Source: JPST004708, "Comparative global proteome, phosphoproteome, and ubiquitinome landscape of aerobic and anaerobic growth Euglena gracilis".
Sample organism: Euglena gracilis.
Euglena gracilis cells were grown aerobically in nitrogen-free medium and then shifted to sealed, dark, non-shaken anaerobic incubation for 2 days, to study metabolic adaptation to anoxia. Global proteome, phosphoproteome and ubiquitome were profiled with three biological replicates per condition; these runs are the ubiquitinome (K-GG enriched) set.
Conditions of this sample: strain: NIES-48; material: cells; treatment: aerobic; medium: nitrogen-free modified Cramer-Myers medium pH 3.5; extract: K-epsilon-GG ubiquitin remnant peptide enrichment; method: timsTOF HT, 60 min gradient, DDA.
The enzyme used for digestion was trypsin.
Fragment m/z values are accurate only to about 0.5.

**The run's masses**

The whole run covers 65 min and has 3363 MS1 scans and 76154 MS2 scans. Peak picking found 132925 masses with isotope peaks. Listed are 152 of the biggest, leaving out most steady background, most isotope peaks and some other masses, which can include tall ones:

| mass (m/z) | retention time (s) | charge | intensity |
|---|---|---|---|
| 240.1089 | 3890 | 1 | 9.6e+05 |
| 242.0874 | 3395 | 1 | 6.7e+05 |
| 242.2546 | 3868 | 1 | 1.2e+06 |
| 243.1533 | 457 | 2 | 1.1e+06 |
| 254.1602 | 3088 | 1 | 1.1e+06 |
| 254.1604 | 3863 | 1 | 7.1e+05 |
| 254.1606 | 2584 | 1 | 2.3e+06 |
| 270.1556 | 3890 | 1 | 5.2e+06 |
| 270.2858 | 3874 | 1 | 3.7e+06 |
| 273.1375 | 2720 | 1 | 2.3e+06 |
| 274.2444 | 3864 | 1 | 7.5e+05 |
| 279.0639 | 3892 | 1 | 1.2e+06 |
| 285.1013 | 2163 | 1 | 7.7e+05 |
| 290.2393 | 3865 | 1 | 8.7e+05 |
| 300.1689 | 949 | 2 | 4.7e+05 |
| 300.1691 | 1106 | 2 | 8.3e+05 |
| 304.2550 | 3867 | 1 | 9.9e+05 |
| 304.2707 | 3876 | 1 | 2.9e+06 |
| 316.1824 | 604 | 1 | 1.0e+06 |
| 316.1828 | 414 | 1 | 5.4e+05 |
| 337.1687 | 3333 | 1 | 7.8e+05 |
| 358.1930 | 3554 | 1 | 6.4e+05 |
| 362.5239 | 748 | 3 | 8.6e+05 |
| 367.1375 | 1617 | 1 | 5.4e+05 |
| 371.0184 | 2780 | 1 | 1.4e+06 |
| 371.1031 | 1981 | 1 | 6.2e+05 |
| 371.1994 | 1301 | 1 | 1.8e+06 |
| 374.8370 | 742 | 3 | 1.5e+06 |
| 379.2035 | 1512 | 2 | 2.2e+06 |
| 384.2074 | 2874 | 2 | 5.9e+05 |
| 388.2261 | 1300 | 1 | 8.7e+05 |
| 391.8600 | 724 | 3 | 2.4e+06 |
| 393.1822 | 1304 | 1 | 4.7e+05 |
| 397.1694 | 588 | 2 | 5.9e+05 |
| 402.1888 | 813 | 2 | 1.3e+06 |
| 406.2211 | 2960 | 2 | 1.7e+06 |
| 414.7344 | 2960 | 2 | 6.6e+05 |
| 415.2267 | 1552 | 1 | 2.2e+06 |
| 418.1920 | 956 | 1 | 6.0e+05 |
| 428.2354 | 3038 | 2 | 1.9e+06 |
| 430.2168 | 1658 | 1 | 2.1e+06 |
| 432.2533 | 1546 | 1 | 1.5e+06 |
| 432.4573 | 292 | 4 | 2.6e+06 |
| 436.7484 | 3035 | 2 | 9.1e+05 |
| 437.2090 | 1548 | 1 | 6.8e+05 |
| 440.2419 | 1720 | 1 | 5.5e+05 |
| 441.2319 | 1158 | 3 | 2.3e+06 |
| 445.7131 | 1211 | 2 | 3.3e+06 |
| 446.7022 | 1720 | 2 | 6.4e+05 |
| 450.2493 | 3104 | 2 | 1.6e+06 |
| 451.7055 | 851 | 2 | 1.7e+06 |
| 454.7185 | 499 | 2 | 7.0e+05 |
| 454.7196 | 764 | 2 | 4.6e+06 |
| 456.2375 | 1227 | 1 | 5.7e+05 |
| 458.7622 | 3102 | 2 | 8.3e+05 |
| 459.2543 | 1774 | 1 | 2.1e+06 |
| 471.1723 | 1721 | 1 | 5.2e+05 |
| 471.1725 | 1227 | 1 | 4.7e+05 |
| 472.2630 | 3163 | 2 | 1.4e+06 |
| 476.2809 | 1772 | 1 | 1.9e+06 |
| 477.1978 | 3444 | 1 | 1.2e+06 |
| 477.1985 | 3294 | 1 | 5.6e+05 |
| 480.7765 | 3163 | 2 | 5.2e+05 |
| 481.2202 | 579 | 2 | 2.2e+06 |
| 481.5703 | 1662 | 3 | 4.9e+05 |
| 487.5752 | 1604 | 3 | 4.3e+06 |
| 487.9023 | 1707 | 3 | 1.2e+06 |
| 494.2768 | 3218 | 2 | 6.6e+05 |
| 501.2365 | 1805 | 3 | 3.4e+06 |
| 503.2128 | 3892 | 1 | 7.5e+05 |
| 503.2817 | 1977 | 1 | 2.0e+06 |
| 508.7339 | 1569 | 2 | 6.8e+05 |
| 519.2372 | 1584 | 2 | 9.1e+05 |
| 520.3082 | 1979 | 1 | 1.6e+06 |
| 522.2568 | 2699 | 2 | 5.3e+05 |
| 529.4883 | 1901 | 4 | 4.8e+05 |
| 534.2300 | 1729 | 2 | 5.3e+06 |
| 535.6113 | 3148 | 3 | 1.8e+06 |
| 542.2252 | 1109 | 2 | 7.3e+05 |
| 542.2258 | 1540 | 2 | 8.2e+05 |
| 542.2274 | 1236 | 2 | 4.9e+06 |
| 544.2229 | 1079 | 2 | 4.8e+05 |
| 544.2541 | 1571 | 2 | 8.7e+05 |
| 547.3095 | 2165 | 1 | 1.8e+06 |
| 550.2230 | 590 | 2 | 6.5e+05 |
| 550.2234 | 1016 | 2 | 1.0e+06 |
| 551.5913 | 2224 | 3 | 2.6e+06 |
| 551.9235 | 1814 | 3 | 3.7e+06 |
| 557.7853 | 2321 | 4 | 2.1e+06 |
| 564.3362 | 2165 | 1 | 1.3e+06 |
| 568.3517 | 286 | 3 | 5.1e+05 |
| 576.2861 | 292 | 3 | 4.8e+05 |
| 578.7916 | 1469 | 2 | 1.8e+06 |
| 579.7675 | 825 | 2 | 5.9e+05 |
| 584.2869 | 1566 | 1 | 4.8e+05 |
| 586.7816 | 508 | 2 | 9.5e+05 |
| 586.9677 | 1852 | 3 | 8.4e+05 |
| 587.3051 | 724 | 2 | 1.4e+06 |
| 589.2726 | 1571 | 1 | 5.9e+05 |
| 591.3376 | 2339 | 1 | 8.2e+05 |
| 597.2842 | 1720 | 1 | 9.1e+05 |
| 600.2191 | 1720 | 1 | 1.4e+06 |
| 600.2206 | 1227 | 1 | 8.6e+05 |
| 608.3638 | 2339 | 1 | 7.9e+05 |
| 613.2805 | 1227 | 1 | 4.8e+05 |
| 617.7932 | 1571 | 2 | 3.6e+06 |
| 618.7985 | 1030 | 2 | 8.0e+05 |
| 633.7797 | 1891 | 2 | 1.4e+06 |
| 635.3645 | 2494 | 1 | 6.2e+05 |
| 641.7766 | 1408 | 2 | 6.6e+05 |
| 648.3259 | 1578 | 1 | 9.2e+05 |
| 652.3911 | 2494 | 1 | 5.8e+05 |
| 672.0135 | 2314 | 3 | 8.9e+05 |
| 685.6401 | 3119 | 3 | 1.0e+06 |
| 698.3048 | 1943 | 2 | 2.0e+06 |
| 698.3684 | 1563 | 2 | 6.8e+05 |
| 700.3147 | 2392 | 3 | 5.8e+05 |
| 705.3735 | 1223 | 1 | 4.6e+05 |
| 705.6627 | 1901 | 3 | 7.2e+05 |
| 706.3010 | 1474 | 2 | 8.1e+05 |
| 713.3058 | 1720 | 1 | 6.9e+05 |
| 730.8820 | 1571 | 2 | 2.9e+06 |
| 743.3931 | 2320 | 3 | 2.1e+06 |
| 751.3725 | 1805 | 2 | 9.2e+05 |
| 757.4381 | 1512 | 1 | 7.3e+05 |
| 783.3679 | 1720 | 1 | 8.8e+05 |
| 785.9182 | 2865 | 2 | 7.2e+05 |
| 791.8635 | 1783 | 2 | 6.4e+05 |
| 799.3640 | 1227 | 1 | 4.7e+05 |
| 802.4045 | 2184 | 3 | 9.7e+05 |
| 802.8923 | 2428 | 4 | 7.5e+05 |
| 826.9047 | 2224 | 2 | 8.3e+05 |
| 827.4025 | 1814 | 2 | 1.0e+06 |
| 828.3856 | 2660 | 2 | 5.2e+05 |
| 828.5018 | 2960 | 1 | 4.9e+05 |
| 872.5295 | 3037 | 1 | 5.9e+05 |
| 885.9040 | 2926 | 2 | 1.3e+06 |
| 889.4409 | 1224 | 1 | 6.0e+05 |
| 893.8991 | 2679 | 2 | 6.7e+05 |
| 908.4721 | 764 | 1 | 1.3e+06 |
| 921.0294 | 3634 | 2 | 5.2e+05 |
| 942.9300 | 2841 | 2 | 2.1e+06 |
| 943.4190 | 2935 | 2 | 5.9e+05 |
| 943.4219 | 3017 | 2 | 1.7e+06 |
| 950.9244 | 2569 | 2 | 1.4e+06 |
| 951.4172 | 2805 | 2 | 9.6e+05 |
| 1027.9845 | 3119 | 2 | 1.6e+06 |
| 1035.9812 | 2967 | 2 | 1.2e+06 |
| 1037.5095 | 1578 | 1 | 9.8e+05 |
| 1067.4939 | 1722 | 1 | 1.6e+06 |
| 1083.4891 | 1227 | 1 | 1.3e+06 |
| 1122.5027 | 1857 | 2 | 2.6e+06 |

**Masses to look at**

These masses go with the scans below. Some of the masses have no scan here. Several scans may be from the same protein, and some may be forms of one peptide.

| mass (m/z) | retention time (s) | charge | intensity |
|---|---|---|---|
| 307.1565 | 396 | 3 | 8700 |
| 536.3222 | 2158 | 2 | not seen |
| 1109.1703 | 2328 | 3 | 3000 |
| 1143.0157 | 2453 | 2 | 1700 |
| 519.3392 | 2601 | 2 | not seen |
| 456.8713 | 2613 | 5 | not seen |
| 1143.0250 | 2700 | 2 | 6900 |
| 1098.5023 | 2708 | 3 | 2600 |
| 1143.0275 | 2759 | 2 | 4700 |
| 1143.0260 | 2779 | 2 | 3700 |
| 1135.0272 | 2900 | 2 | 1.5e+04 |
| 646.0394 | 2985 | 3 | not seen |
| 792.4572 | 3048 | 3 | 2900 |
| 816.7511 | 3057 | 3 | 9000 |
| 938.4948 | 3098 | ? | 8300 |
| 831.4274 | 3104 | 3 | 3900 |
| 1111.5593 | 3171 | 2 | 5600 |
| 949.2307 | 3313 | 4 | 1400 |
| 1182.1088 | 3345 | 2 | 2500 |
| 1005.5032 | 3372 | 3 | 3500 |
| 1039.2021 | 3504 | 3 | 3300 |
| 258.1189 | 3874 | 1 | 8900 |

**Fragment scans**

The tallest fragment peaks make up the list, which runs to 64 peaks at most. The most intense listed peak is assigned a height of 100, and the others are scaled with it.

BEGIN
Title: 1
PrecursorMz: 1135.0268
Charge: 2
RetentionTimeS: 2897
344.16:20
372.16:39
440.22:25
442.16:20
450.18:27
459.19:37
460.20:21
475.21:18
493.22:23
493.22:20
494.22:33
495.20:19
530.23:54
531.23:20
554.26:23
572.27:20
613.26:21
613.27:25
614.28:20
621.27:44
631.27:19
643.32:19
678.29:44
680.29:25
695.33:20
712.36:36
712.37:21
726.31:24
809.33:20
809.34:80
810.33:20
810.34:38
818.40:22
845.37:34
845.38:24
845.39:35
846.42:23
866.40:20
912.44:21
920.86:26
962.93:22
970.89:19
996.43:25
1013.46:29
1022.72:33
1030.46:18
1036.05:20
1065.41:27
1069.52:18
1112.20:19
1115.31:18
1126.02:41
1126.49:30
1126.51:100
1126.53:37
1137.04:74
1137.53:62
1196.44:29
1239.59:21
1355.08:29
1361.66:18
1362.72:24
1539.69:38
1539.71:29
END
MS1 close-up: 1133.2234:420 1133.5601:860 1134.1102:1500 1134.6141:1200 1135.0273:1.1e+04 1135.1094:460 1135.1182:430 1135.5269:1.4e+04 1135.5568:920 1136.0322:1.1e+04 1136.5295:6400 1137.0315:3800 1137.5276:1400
Labelled peaks: 809.34 y7, 530.23 b6, 621.27 y5, 678.29 y6, 1126.02 precursor-H2O²⁺, 372.16 b4, 1539.69 y14, 459.19 b5, 712.36 b8-H2O, 845.39 b9, 1013.46 b11-NH3, 613.27 b7-H2O, 846.42 b9 isotope, 1239.59 y11, 344.16 a4, 810.33 y7 isotope, 442.16 b5-NH3, 531.23 b6 isotope, 631.27 b7, 475.21 y4-NH3, 1030.46 b11, 1361.66 b14
Peptide: GTNVSATVDGQLSMVMGEDMVK [confident]
From: Glyceraldehyde-3-phosphate dehydrogenase (A0A0S3IUP6, Euglena gracilis)

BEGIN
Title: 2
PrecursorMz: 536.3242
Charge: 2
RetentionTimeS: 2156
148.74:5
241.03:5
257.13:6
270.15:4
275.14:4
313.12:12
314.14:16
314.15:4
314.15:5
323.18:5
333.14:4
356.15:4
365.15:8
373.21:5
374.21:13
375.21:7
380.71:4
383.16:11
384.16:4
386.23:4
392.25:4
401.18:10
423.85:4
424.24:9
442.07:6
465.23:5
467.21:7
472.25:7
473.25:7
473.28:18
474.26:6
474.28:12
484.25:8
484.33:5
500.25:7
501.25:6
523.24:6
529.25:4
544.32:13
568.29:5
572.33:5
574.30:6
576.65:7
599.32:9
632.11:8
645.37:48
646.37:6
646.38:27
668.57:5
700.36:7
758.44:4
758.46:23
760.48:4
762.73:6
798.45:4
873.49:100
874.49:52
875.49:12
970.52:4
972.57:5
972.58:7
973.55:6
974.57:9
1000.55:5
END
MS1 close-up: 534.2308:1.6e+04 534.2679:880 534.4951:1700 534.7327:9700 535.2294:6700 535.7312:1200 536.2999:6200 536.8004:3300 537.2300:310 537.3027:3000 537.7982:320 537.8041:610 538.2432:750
Labelled peaks: 873.49 y9, 874.49 y9 isotope, 645.37 y7, 758.46 y8, 473.28 y5, 314.14 b3, 374.21 y4, 544.32 y6, 599.32 b6, 500.25 a5, 972.58 y10, 474.26 y5 isotope, 646.37 y7 isotope, 257.13 y3-H2O, 323.18 y7²⁺, 275.14 y3
Peptide: VVDLTAVVAGK [confident]
From: Glyceraldehyde-3-phosphate dehydrogenase (A0A0S3IUP6, Euglena gracilis)

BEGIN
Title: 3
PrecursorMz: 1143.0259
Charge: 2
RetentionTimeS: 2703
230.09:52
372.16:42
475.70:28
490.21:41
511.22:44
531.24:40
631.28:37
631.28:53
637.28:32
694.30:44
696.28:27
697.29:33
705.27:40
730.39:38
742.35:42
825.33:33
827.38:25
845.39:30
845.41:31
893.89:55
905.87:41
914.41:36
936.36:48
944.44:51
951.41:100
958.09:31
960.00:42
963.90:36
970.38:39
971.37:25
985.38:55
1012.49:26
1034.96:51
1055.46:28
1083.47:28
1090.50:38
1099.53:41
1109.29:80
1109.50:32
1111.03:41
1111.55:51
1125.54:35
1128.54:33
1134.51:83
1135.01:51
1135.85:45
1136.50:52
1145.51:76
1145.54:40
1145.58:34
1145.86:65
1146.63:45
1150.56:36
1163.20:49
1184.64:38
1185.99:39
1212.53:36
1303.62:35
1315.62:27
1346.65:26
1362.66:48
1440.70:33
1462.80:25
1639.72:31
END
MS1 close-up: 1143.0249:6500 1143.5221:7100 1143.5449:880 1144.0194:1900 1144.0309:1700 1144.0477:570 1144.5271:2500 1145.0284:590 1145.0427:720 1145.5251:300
Compared with scan 1, the neutral mass is about 16.00 Da heavier. Shared peaks include that scan's b4, b7 and b9. Moved by the same mass: that scan's y5 to 637.28, y6 to 694.30, y7 to 825.33.
Labelled peaks: 631.28 b7, 694.30 y6, 372.16 b4, 730.39 b8, 825.33 y7, 1440.70 y13, 637.28 y5, 845.41 b9, 1055.46 y9, 1012.49 b11-H2O, 827.38 b9-H2O
Peptide: GTNVSATVDGQLSMVMGEDM(ox)VK [fairly confident]
From: Glyceraldehyde-3-phosphate dehydrogenase (A0A0S3IUP6, Euglena gracilis)

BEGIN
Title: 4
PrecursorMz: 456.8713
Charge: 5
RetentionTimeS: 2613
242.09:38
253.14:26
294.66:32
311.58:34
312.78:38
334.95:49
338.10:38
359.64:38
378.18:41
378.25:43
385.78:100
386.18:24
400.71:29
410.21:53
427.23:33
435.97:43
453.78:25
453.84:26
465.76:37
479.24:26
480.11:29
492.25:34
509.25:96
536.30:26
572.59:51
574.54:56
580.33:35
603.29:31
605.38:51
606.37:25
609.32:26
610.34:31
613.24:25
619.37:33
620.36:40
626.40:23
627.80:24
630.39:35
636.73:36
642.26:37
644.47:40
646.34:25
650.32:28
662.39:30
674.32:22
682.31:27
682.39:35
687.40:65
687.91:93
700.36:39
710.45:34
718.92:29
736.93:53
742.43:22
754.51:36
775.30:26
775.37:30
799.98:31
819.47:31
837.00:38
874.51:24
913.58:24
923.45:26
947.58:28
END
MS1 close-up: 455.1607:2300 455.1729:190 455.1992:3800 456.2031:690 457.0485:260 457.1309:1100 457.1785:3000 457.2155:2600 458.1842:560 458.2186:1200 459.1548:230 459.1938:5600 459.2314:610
Labelled peaks: 509.25 b5, 687.91 y12²⁺, 736.93 y13²⁺, 605.38 y5, 837.00 y15²⁺, 630.39 y11²⁺, 819.47 y7, 947.58 y8, 606.37 y5 isotope
Peptide: VPTPNVSIVDLVVKVDKKTTK [fairly confident]
From: Glyceraldehyde-3-phosphate dehydrogenase (A0A0S3IUP6, Euglena gracilis)

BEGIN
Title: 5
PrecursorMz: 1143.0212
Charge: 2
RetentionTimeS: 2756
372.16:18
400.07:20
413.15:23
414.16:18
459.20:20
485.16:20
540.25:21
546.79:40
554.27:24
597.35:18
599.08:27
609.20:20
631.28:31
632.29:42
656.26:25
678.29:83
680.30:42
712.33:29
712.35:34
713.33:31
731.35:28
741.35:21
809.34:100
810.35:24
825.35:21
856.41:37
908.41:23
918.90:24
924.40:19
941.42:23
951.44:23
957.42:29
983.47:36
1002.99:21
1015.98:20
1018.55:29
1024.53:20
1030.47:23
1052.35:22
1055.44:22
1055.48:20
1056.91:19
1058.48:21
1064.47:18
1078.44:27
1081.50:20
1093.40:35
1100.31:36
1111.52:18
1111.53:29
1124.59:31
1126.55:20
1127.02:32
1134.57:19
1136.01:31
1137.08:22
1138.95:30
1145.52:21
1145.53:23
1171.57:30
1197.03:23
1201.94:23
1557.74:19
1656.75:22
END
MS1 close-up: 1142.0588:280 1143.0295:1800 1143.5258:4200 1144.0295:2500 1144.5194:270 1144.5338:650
The same precursor as scan 3. A modification may sit on another residue here, which would move the fragments between the two sites. Shared peaks include scan 3's b4, b7 and y9.
Labelled peaks: 809.34 y7, 678.29 y6, 712.35 b8-H2O, 631.28 b7, 957.42 y18²⁺, 810.35 y7 isotope, 1030.47 b11, 908.41 y8, 1055.44 y9, 459.20 b5, 1126.55 b12-NH3, 372.16 b4
Peptide: GTNVSATVDGQLSM(ox)VMGEDMVK [leaning]; else GTNVSATVDGQLSMVM(ox)GEDMVK [doubtful]
These differ only in where the modification sits.
From: Glyceraldehyde-3-phosphate dehydrogenase (A0A0S3IUP6, Euglena gracilis)

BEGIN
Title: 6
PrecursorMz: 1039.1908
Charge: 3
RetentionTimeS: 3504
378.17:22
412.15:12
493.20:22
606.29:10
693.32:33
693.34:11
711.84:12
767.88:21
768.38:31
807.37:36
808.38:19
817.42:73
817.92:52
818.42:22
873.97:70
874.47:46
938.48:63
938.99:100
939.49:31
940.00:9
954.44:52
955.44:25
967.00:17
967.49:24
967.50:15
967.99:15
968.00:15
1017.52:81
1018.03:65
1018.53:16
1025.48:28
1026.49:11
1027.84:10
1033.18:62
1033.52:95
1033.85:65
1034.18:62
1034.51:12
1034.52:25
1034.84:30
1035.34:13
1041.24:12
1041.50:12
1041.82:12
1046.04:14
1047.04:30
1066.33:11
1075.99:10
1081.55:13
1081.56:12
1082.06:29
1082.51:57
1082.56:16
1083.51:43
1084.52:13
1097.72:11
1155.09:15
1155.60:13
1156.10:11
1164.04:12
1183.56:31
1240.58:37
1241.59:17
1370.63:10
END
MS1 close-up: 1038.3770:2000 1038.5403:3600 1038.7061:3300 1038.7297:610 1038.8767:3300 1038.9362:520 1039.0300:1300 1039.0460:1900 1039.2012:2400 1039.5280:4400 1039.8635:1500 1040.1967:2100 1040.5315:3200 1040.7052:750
Labelled peaks: 938.99 b17²⁺, 1033.52 precursor-H2O³⁺, 1017.52 b19²⁺, 817.42 b15²⁺, 873.97 b16²⁺, 1082.51 y11, 954.44 y9, 1240.58 y13, 807.37 y8, 693.32 y7, 768.38 b14²⁺, 1183.56 y12, 1047.04 y21²⁺, 1025.48 y10, 955.44 y9 isotope, 967.49 b18²⁺, 493.20 y5, 378.17 y4, 808.38 y8 isotope, 1241.59 y13 isotope, 1155.09 b22²⁺, 1046.04 b20²⁺, 1081.55 b21²⁺, 412.15 b4, 711.84 b13²⁺, 1026.49 y10 isotope, 606.29 y6
Peptide: DPAQAPWKELGVEIVIEGTGAFNSLDGSSK [confident]
From: Glyceraldehyde-3-phosphate dehydrogenase (A0A0S3IUP6, Euglena gracilis)

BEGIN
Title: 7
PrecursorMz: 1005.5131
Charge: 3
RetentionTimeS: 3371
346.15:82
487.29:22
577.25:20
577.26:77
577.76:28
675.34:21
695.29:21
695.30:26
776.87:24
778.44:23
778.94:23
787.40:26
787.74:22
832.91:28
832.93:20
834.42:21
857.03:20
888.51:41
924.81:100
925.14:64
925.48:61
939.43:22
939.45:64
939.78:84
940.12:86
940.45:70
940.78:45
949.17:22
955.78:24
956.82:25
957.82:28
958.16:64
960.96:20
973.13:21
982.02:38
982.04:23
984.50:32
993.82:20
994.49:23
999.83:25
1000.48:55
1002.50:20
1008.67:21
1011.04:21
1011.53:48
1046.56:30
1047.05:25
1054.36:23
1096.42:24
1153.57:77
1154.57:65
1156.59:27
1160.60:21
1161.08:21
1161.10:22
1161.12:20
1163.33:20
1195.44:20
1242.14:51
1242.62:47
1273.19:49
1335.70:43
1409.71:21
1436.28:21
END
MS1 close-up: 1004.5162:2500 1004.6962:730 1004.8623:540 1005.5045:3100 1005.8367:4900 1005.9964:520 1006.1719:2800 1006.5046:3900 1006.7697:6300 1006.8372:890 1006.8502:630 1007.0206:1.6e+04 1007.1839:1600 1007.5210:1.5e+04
Labelled peaks: 939.78 y24³⁺, 346.15 b3, 1242.14 y22²⁺, 888.51 y17²⁺, 982.02 y18²⁺, 1046.56 y19²⁺, 695.30 b5, 999.83 precursor-H2O³⁺, 778.44 y15²⁺, 1161.10 y21²⁺, 487.29 y5
Peptide: VVM(ox)WYDNEWGYSQRVVDLTAVVAGKL [fairly confident]
From: Glyceraldehyde-3-phosphate dehydrogenase (A0A0S3IUP6, Euglena gracilis)

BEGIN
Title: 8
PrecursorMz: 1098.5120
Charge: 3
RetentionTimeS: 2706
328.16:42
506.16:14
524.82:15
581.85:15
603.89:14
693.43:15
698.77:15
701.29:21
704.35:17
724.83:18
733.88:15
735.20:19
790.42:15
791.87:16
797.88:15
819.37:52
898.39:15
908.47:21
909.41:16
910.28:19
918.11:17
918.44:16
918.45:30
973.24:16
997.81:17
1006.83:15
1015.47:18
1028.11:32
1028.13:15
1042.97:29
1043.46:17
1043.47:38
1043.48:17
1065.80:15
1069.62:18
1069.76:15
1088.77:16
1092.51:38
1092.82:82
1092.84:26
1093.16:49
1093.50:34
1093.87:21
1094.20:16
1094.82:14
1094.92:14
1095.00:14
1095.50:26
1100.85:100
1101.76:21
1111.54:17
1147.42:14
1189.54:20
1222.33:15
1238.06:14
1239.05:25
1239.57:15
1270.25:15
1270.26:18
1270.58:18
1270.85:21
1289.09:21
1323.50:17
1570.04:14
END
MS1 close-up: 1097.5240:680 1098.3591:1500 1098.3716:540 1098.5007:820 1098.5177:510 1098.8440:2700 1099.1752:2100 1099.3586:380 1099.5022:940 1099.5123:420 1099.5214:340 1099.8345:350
Labelled peaks: 1092.82 precursor-H2O³⁺, 819.37 b7, 328.16 b3, 1043.47 y19²⁺, 1028.11 y27³⁺, 918.45 b8, 701.29 b6-NH3, 704.35 y6, 1065.80 y28³⁺, 898.39 y16²⁺, 1238.06 y22²⁺
Peptide: VLDENFTVQYGTMTTTHSYTGDQMILDGR [fairly confident]
From: Glyceraldehyde-3-phosphate dehydrogenase (A0A0S3IUP6, Euglena gracilis)

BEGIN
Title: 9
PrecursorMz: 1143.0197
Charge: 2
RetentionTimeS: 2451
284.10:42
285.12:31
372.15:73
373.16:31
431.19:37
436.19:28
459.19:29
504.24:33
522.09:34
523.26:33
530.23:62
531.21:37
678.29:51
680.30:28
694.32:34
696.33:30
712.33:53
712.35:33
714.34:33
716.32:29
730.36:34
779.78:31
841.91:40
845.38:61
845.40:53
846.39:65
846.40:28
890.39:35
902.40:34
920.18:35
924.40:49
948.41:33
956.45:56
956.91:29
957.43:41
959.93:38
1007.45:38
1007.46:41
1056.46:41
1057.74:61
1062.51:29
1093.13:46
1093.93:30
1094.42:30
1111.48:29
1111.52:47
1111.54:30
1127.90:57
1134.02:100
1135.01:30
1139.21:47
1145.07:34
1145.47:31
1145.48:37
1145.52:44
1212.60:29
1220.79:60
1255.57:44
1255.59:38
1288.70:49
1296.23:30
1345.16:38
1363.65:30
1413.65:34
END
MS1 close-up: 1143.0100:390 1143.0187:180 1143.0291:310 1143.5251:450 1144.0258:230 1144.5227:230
The same precursor as scan 3, but 4 min earlier. A modification may sit on another residue here, which would move the fragments between the two sites. Recurring here: that scan's b4, b8 and b9.
Labelled peaks: 1134.02 precursor-H2O²⁺, 372.15 b4, 530.23 b6, 845.38 b9, 712.33 b8-H2O, 678.29 y6, 924.40 y8, 1255.57 y11, 902.40 b10, 730.36 b8, 459.19 b5, 1212.60 b13-H2O
Peptide: GTNVSATVDGQLSMVM(ox)GEDMVK [tentative]; else GTNVSATVDGQLSMVMGEDM(ox)VK [doubtful]; else GTNVSATVDGQLSM(ox)VMGEDMVK [doubtful]
These differ only in where the modification sits.
From: Glyceraldehyde-3-phosphate dehydrogenase (A0A0S3IUP6, Euglena gracilis)

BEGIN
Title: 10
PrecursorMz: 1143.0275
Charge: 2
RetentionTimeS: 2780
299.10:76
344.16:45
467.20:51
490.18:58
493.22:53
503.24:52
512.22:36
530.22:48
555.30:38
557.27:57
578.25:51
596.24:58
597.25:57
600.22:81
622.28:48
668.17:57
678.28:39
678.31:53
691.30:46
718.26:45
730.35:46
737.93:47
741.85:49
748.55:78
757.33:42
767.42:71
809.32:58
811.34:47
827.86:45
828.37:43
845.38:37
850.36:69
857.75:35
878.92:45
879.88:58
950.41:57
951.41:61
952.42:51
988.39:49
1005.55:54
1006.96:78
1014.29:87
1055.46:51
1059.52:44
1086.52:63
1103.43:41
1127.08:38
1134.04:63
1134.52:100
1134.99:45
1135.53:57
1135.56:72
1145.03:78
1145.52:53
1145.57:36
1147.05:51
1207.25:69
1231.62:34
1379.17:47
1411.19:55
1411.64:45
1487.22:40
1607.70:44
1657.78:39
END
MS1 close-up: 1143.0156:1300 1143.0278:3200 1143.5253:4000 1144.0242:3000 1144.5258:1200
The same precursor as scan 3. A modification may sit on another residue here, which would move the fragments between the two sites. The peaks in common include scan 3's b8, b9 and y9.
Labelled peaks: 1006.96 y19²⁺, 1134.04 precursor-H2O²⁺, 809.32 y7, 678.31 y6, 1055.46 y9, 530.22 b6, 730.35 b8, 827.86 y15²⁺, 1607.70 b16, 845.38 b9, 512.22 b6-H2O
Peptide: GTNVSATVDGQLSM(ox)VMGEDMVK [fairly confident]
From: Glyceraldehyde-3-phosphate dehydrogenase (A0A0S3IUP6, Euglena gracilis)

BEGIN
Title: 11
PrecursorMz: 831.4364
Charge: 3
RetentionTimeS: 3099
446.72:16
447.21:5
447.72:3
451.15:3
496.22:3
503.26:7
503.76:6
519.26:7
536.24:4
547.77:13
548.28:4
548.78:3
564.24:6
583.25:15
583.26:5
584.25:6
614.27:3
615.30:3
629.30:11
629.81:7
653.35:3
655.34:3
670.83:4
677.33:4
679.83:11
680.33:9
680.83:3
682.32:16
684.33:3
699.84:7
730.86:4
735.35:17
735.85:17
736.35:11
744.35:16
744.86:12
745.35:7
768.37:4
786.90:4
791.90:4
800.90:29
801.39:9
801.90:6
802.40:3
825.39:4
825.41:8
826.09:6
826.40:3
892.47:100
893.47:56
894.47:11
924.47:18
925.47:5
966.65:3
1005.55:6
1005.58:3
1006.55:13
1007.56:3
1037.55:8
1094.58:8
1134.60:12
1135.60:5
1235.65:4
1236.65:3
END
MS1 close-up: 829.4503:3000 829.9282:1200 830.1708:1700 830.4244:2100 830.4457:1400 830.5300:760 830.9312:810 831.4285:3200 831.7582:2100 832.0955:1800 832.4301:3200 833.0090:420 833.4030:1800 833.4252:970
Labelled peaks: 892.47 y8, 893.47 y8 isotope, 800.90 b16²⁺, 924.47 b10, 735.35 b15-H2O²⁺, 446.72 y8²⁺, 744.35 b15²⁺, 682.32 y6, 583.25 y5, 547.77 b12²⁺, 1134.60 y10, 679.83 b14²⁺, 629.30 b13²⁺, 1037.55 b11, 825.41 b9, 1094.58 b12, 699.84 y12²⁺, 503.26 y9²⁺, 519.26 b11²⁺, 1005.55 y9, 925.47 b10 isotope, 1135.60 y10 isotope, 768.37 b8, 1235.65 y11, 496.22 y4, 653.35 b7, 1236.65 y11 isotope
Peptide: KAADGPLN(deam)GVLGYTELPLVSSDFK [fairly confident]
From: Glyceraldehyde-3-phosphate dehydrogenase (A0A0S3IUP6, Euglena gracilis)

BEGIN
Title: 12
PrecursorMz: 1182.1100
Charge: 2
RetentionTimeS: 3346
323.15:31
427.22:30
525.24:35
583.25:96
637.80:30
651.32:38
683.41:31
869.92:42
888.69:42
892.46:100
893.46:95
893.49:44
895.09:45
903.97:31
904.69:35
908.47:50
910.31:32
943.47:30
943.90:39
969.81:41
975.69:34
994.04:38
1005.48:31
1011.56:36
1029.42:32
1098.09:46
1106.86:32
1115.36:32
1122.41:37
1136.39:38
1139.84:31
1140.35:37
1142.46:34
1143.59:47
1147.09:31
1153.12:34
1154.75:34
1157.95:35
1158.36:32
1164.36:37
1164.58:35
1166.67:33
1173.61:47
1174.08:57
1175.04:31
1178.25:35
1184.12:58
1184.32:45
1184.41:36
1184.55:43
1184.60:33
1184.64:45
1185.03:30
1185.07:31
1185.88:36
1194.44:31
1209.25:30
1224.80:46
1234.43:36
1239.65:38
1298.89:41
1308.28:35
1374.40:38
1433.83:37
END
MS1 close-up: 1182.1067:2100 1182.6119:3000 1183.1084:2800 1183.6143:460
Against scan 11, this peptide measures about 129.08 Da lighter. The peaks in common include that scan's y5, y8 and y9. Shifted by that mass: scan 11's b11 to 908.47 (b10 here).
Labelled peaks: 892.46 y8, 583.25 y5, 908.47 b10, 525.24 b6, 1005.48 y9
Peptide: AADGPLNGVLGYTELPLVSSDFK [fairly confident]
From: Glyceraldehyde-3-phosphate dehydrogenase (A0A0S3IUP6, Euglena gracilis)

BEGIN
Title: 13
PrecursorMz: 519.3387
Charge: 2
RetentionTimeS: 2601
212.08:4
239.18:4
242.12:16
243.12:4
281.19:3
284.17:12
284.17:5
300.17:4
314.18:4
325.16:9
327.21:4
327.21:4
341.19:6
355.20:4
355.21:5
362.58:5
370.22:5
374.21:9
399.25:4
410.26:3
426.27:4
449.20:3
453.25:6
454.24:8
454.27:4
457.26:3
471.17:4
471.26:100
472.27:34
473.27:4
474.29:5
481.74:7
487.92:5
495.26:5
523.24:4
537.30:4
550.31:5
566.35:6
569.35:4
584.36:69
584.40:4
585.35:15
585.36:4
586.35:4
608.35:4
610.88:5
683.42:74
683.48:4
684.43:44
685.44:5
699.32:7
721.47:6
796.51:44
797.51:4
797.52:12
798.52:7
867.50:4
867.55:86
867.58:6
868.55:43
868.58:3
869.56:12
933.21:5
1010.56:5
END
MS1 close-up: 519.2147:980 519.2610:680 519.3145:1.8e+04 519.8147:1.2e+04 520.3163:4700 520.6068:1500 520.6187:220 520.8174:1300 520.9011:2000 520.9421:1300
Labelled peaks: 471.26 y4, 867.55 y8, 683.42 y6, 584.36 y5, 796.51 y7, 472.27 y4 isotope, 242.12 b3, 374.21 y3, 566.35 y5-H2O, 453.25 y4-H2O, 355.21 b4, 327.21 a4, 797.51 y7 isotope
Peptide: AVALVLPNLK [confident]
From: Glyceraldehyde-3-phosphate dehydrogenase (A0A0S3IUP6, Euglena gracilis)

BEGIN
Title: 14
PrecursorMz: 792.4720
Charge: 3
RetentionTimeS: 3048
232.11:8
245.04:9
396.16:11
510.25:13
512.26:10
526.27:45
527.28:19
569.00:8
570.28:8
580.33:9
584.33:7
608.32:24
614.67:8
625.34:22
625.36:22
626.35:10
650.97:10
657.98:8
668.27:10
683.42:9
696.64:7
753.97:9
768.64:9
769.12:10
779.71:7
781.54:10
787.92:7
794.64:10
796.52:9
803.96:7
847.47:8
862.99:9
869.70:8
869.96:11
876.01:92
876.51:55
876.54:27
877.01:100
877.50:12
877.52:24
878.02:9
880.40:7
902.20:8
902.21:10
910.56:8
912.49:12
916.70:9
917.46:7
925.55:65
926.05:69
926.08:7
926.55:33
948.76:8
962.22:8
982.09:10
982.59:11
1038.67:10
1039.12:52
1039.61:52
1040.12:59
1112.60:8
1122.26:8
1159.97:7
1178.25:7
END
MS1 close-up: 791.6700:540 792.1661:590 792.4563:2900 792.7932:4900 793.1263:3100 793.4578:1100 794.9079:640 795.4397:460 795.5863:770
Against scan 13, this peptide measures about 1337.73 Da heavier. Recurring here: scan 13's y5, y6 and y7.
Labelled peaks: 876.01 y18²⁺, 926.05 y19²⁺, 1039.12 y21²⁺, 526.27 b6, 608.32 b7-NH3, 625.34 b7, 527.28 b6 isotope, 396.16 b5-NH3, 982.59 y20²⁺, 769.12 y24³⁺, 781.54 b18-H2O²⁺, 683.42 y6, 916.70 y19-H2O²⁺, 796.52 y7, 570.28 b13²⁺, 847.47 b19²⁺, 910.56 b10, 948.76 y9-H2O, 584.33 y5
Peptide: AGAVNIVPTSTGAAKAVALVLPNLK [fairly confident]
From: Glyceraldehyde-3-phosphate dehydrogenase (A0A0S3IUP6, Euglena gracilis)

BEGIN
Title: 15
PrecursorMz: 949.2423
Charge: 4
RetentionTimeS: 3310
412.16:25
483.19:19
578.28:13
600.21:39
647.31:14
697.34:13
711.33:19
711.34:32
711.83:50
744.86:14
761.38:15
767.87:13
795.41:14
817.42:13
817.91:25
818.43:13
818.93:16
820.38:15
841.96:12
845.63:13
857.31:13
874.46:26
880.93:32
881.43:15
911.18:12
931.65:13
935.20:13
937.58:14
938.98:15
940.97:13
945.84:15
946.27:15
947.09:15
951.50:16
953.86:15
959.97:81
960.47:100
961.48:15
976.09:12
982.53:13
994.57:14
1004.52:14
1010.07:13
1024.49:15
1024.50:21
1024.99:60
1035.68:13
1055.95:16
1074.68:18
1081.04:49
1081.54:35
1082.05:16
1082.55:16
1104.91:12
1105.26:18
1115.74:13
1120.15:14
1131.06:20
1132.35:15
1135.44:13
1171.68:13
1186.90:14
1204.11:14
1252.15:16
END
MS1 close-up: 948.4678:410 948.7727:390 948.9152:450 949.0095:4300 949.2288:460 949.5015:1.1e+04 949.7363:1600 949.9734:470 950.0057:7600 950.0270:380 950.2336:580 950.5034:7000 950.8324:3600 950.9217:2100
Relative to scan 6, the neutral mass is about 678.39 Da heavier. The peaks in common include scan 6's b4 and b13²⁺. Moved by the same mass: scan 6's y5 to 1171.68 (y12 here).
Labelled peaks: 960.47 y20²⁺, 1024.99 y21²⁺, 711.83 b13²⁺, 1081.04 y22²⁺, 880.93 y18²⁺, 412.16 b4, 483.19 b5, 767.87 b14²⁺, 1171.68 y12, 982.53 y10-NH3, 697.34 y7, 931.65 y19²⁺, 817.42 b15²⁺ or y16²⁺
Peptide: DPAQAPWKELGVEIVIEGTGAFNSLDGSSKHLTAGAK [fairly confident]
From: Glyceraldehyde-3-phosphate dehydrogenase (A0A0S3IUP6, Euglena gracilis)

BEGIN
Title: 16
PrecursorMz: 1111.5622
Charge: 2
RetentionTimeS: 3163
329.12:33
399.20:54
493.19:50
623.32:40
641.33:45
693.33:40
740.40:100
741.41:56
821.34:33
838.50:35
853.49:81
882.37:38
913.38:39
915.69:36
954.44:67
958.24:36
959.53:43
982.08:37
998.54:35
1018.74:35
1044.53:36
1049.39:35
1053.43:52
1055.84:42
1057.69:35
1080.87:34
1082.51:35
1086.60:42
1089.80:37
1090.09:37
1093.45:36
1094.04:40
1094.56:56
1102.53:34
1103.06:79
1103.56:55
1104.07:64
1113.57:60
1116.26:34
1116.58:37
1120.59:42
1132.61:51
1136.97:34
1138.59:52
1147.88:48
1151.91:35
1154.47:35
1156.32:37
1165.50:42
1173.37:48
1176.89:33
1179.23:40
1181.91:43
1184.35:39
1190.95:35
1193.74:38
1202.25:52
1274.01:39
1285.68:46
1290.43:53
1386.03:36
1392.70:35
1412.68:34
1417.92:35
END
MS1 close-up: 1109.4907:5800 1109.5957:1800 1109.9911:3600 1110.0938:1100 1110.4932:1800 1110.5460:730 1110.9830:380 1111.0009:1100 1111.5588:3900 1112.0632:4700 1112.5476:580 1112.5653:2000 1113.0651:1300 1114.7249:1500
Compared with scan 6, the neutral mass is about 893.44 Da lighter. Recurring here: that scan's y5, y7, y9 and y11.
Labelled peaks: 740.40 b7, 853.49 b8, 954.44 y9, 741.41 b7 isotope, 399.20 b4, 493.19 y5, 641.33 b6, 623.32 b6-H2O, 693.33 y7, 1082.51 y11, 1102.53 precursor-H2O²⁺
Peptide: ELGVEIVIEGTGAFNSLDGSSK [fairly confident]
From: Glyceraldehyde-3-phosphate dehydrogenase (A0A0S3IUP6, Euglena gracilis)

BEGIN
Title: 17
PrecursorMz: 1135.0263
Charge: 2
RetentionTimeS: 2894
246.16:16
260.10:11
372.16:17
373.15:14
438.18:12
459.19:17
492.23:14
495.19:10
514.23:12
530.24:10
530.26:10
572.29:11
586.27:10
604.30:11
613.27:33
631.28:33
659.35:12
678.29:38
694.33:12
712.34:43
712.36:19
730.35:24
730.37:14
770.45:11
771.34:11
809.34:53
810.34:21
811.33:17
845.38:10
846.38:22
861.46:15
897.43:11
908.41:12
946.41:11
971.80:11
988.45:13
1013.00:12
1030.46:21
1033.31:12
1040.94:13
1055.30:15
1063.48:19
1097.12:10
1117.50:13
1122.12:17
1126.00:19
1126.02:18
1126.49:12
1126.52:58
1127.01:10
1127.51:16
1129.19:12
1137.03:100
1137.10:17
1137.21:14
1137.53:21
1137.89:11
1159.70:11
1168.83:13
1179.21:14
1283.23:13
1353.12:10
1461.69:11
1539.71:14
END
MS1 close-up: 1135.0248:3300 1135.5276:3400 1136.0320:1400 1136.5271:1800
The same precursor as scan 1 and at about the same time. The peaks in common include scan 1's b5, b6, b7, b9, b11, y6, y7 and y14.
Labelled peaks: 809.34 y7, 712.34 b8-H2O, 678.29 y6, 613.27 b7-H2O, 631.28 b7, 730.35 b8, 810.34 y7 isotope, 1030.46 b11, 1126.00 precursor-H2O²⁺, 372.16 b4, 459.19 b5, 246.16 y2, 1539.71 y14, 492.23 y4, 908.41 y8, 770.45 y14²⁺, 530.24 b6, 845.38 b9
Peptide: GTNVSATVDGQLSMVMGEDMVK [confident]
From: Glyceraldehyde-3-phosphate dehydrogenase (A0A0S3IUP6, Euglena gracilis)

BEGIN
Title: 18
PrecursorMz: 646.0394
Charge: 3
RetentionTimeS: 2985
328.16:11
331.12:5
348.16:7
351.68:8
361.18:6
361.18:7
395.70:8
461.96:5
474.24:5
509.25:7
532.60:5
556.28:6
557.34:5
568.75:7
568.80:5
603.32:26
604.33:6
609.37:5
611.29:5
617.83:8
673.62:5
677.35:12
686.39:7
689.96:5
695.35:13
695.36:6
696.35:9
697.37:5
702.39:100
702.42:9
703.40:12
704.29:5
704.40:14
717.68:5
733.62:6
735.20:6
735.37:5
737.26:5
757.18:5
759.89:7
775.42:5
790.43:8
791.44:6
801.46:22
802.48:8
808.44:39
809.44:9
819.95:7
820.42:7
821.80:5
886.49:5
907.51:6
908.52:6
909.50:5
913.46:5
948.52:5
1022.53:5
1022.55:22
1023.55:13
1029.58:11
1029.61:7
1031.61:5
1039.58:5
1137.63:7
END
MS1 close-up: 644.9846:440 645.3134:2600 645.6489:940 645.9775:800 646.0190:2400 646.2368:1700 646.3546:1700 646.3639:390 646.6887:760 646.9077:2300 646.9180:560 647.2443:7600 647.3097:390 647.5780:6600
Labelled peaks: 702.39 y5, 808.44 b8, 603.32 y4, 801.46 y6, 1022.55 b10, 1023.55 b10 isotope, 695.35 b7, 677.35 b7-H2O, 1029.58 y8, 809.44 b8 isotope, 617.83 b12²⁺, 790.43 b8-H2O, 802.48 y6 isotope, 509.25 b5, 819.95 y14²⁺, 361.18 y3, 907.51 b9, 604.33 y4 isotope
Peptide: VPTPNVSIVDLVVK(gg)VDK [confident]
From: Glyceraldehyde-3-phosphate dehydrogenase (A0A0S3IUP6, Euglena gracilis)

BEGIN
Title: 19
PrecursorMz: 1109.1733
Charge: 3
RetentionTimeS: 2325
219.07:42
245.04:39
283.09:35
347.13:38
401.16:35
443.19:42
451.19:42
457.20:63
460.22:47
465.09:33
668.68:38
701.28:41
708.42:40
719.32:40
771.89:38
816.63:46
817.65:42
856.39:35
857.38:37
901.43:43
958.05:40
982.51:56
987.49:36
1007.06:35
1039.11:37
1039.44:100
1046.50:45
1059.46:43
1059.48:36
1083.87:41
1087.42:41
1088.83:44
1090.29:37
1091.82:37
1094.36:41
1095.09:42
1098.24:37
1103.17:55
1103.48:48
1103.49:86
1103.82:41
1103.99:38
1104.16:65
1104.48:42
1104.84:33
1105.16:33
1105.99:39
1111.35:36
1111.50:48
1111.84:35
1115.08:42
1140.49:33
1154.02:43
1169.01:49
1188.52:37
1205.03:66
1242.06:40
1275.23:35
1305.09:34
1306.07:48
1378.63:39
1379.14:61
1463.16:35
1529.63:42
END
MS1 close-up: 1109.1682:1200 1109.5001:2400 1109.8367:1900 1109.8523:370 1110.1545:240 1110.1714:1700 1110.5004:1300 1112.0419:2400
Labelled peaks: 1205.03 y21²⁺, 457.20 b4, 460.22 y4, 1046.50 b9, 1059.46 y19²⁺, 1154.02 b20²⁺, 347.13 y3, 856.39 y15²⁺, 1140.49 y20²⁺
Peptide: VLDENFTVQYGTM(ox)TTTHSYTGDQM(ox)ILDGR [fairly confident]
From: Glyceraldehyde-3-phosphate dehydrogenase (A0A0S3IUP6, Euglena gracilis)

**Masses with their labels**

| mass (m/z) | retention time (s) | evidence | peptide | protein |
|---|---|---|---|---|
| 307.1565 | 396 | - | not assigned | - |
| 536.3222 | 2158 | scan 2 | VVDLTAVVAGK | Glyceraldehyde-3-phosphate dehydrogenase (A0A0S3IUP6) |
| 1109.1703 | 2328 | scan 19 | VLDENFTVQYGTM(ox)TTTHSYTGDQM(ox)ILDGR | Glyceraldehyde-3-phosphate dehydrogenase (A0A0S3IUP6) |
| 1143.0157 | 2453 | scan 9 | GTNVSATVDGQLSMVM(ox)GEDMVK (site uncertain) | Glyceraldehyde-3-phosphate dehydrogenase (A0A0S3IUP6) |
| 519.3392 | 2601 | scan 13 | AVALVLPNLK | Glyceraldehyde-3-phosphate dehydrogenase (A0A0S3IUP6) |
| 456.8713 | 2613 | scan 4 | VPTPNVSIVDLVVKVDKKTTK | Glyceraldehyde-3-phosphate dehydrogenase (A0A0S3IUP6) |
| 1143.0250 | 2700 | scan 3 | GTNVSATVDGQLSMVMGEDM(ox)VK | Glyceraldehyde-3-phosphate dehydrogenase (A0A0S3IUP6) |
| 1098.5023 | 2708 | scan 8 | VLDENFTVQYGTMTTTHSYTGDQMILDGR | Glyceraldehyde-3-phosphate dehydrogenase (A0A0S3IUP6) |
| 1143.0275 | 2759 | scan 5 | GTNVSATVDGQLSM(ox)VMGEDMVK (site uncertain) | Glyceraldehyde-3-phosphate dehydrogenase (A0A0S3IUP6) |
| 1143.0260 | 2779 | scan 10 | GTNVSATVDGQLSM(ox)VMGEDMVK | Glyceraldehyde-3-phosphate dehydrogenase (A0A0S3IUP6) |
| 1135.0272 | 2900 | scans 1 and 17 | GTNVSATVDGQLSMVMGEDMVK | Glyceraldehyde-3-phosphate dehydrogenase (A0A0S3IUP6) |
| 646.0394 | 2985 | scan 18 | VPTPNVSIVDLVVK(gg)VDK | Glyceraldehyde-3-phosphate dehydrogenase (A0A0S3IUP6) |
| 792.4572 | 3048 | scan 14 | AGAVNIVPTSTGAAKAVALVLPNLK | Glyceraldehyde-3-phosphate dehydrogenase (A0A0S3IUP6) |
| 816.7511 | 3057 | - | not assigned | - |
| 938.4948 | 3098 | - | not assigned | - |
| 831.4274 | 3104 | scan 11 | KAADGPLN(deam)GVLGYTELPLVSSDFK | Glyceraldehyde-3-phosphate dehydrogenase (A0A0S3IUP6) |
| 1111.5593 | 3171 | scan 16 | ELGVEIVIEGTGAFNSLDGSSK | Glyceraldehyde-3-phosphate dehydrogenase (A0A0S3IUP6) |
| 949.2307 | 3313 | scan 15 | DPAQAPWKELGVEIVIEGTGAFNSLDGSSKHLTAGAK | Glyceraldehyde-3-phosphate dehydrogenase (A0A0S3IUP6) |
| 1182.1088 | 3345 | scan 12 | AADGPLNGVLGYTELPLVSSDFK | Glyceraldehyde-3-phosphate dehydrogenase (A0A0S3IUP6) |
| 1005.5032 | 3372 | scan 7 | VVM(ox)WYDNEWGYSQRVVDLTAVVAGKL | Glyceraldehyde-3-phosphate dehydrogenase (A0A0S3IUP6) |
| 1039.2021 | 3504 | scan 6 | DPAQAPWKELGVEIVIEGTGAFNSLDGSSK | Glyceraldehyde-3-phosphate dehydrogenase (A0A0S3IUP6) |
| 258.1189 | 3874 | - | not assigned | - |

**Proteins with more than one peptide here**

- Scans 1, 2, 3, 4, 5, 6, 7, 8, 9, 10, 11, 12, 13, 14, 15, 16, 17, 18 and 19: 13 peptides of Glyceraldehyde-3-phosphate dehydrogenase (A0A0S3IUP6, Euglena gracilis). These scans cover residues 206-242, 289-317, 326-350, 360-380 and 389-460 of its 460 residues.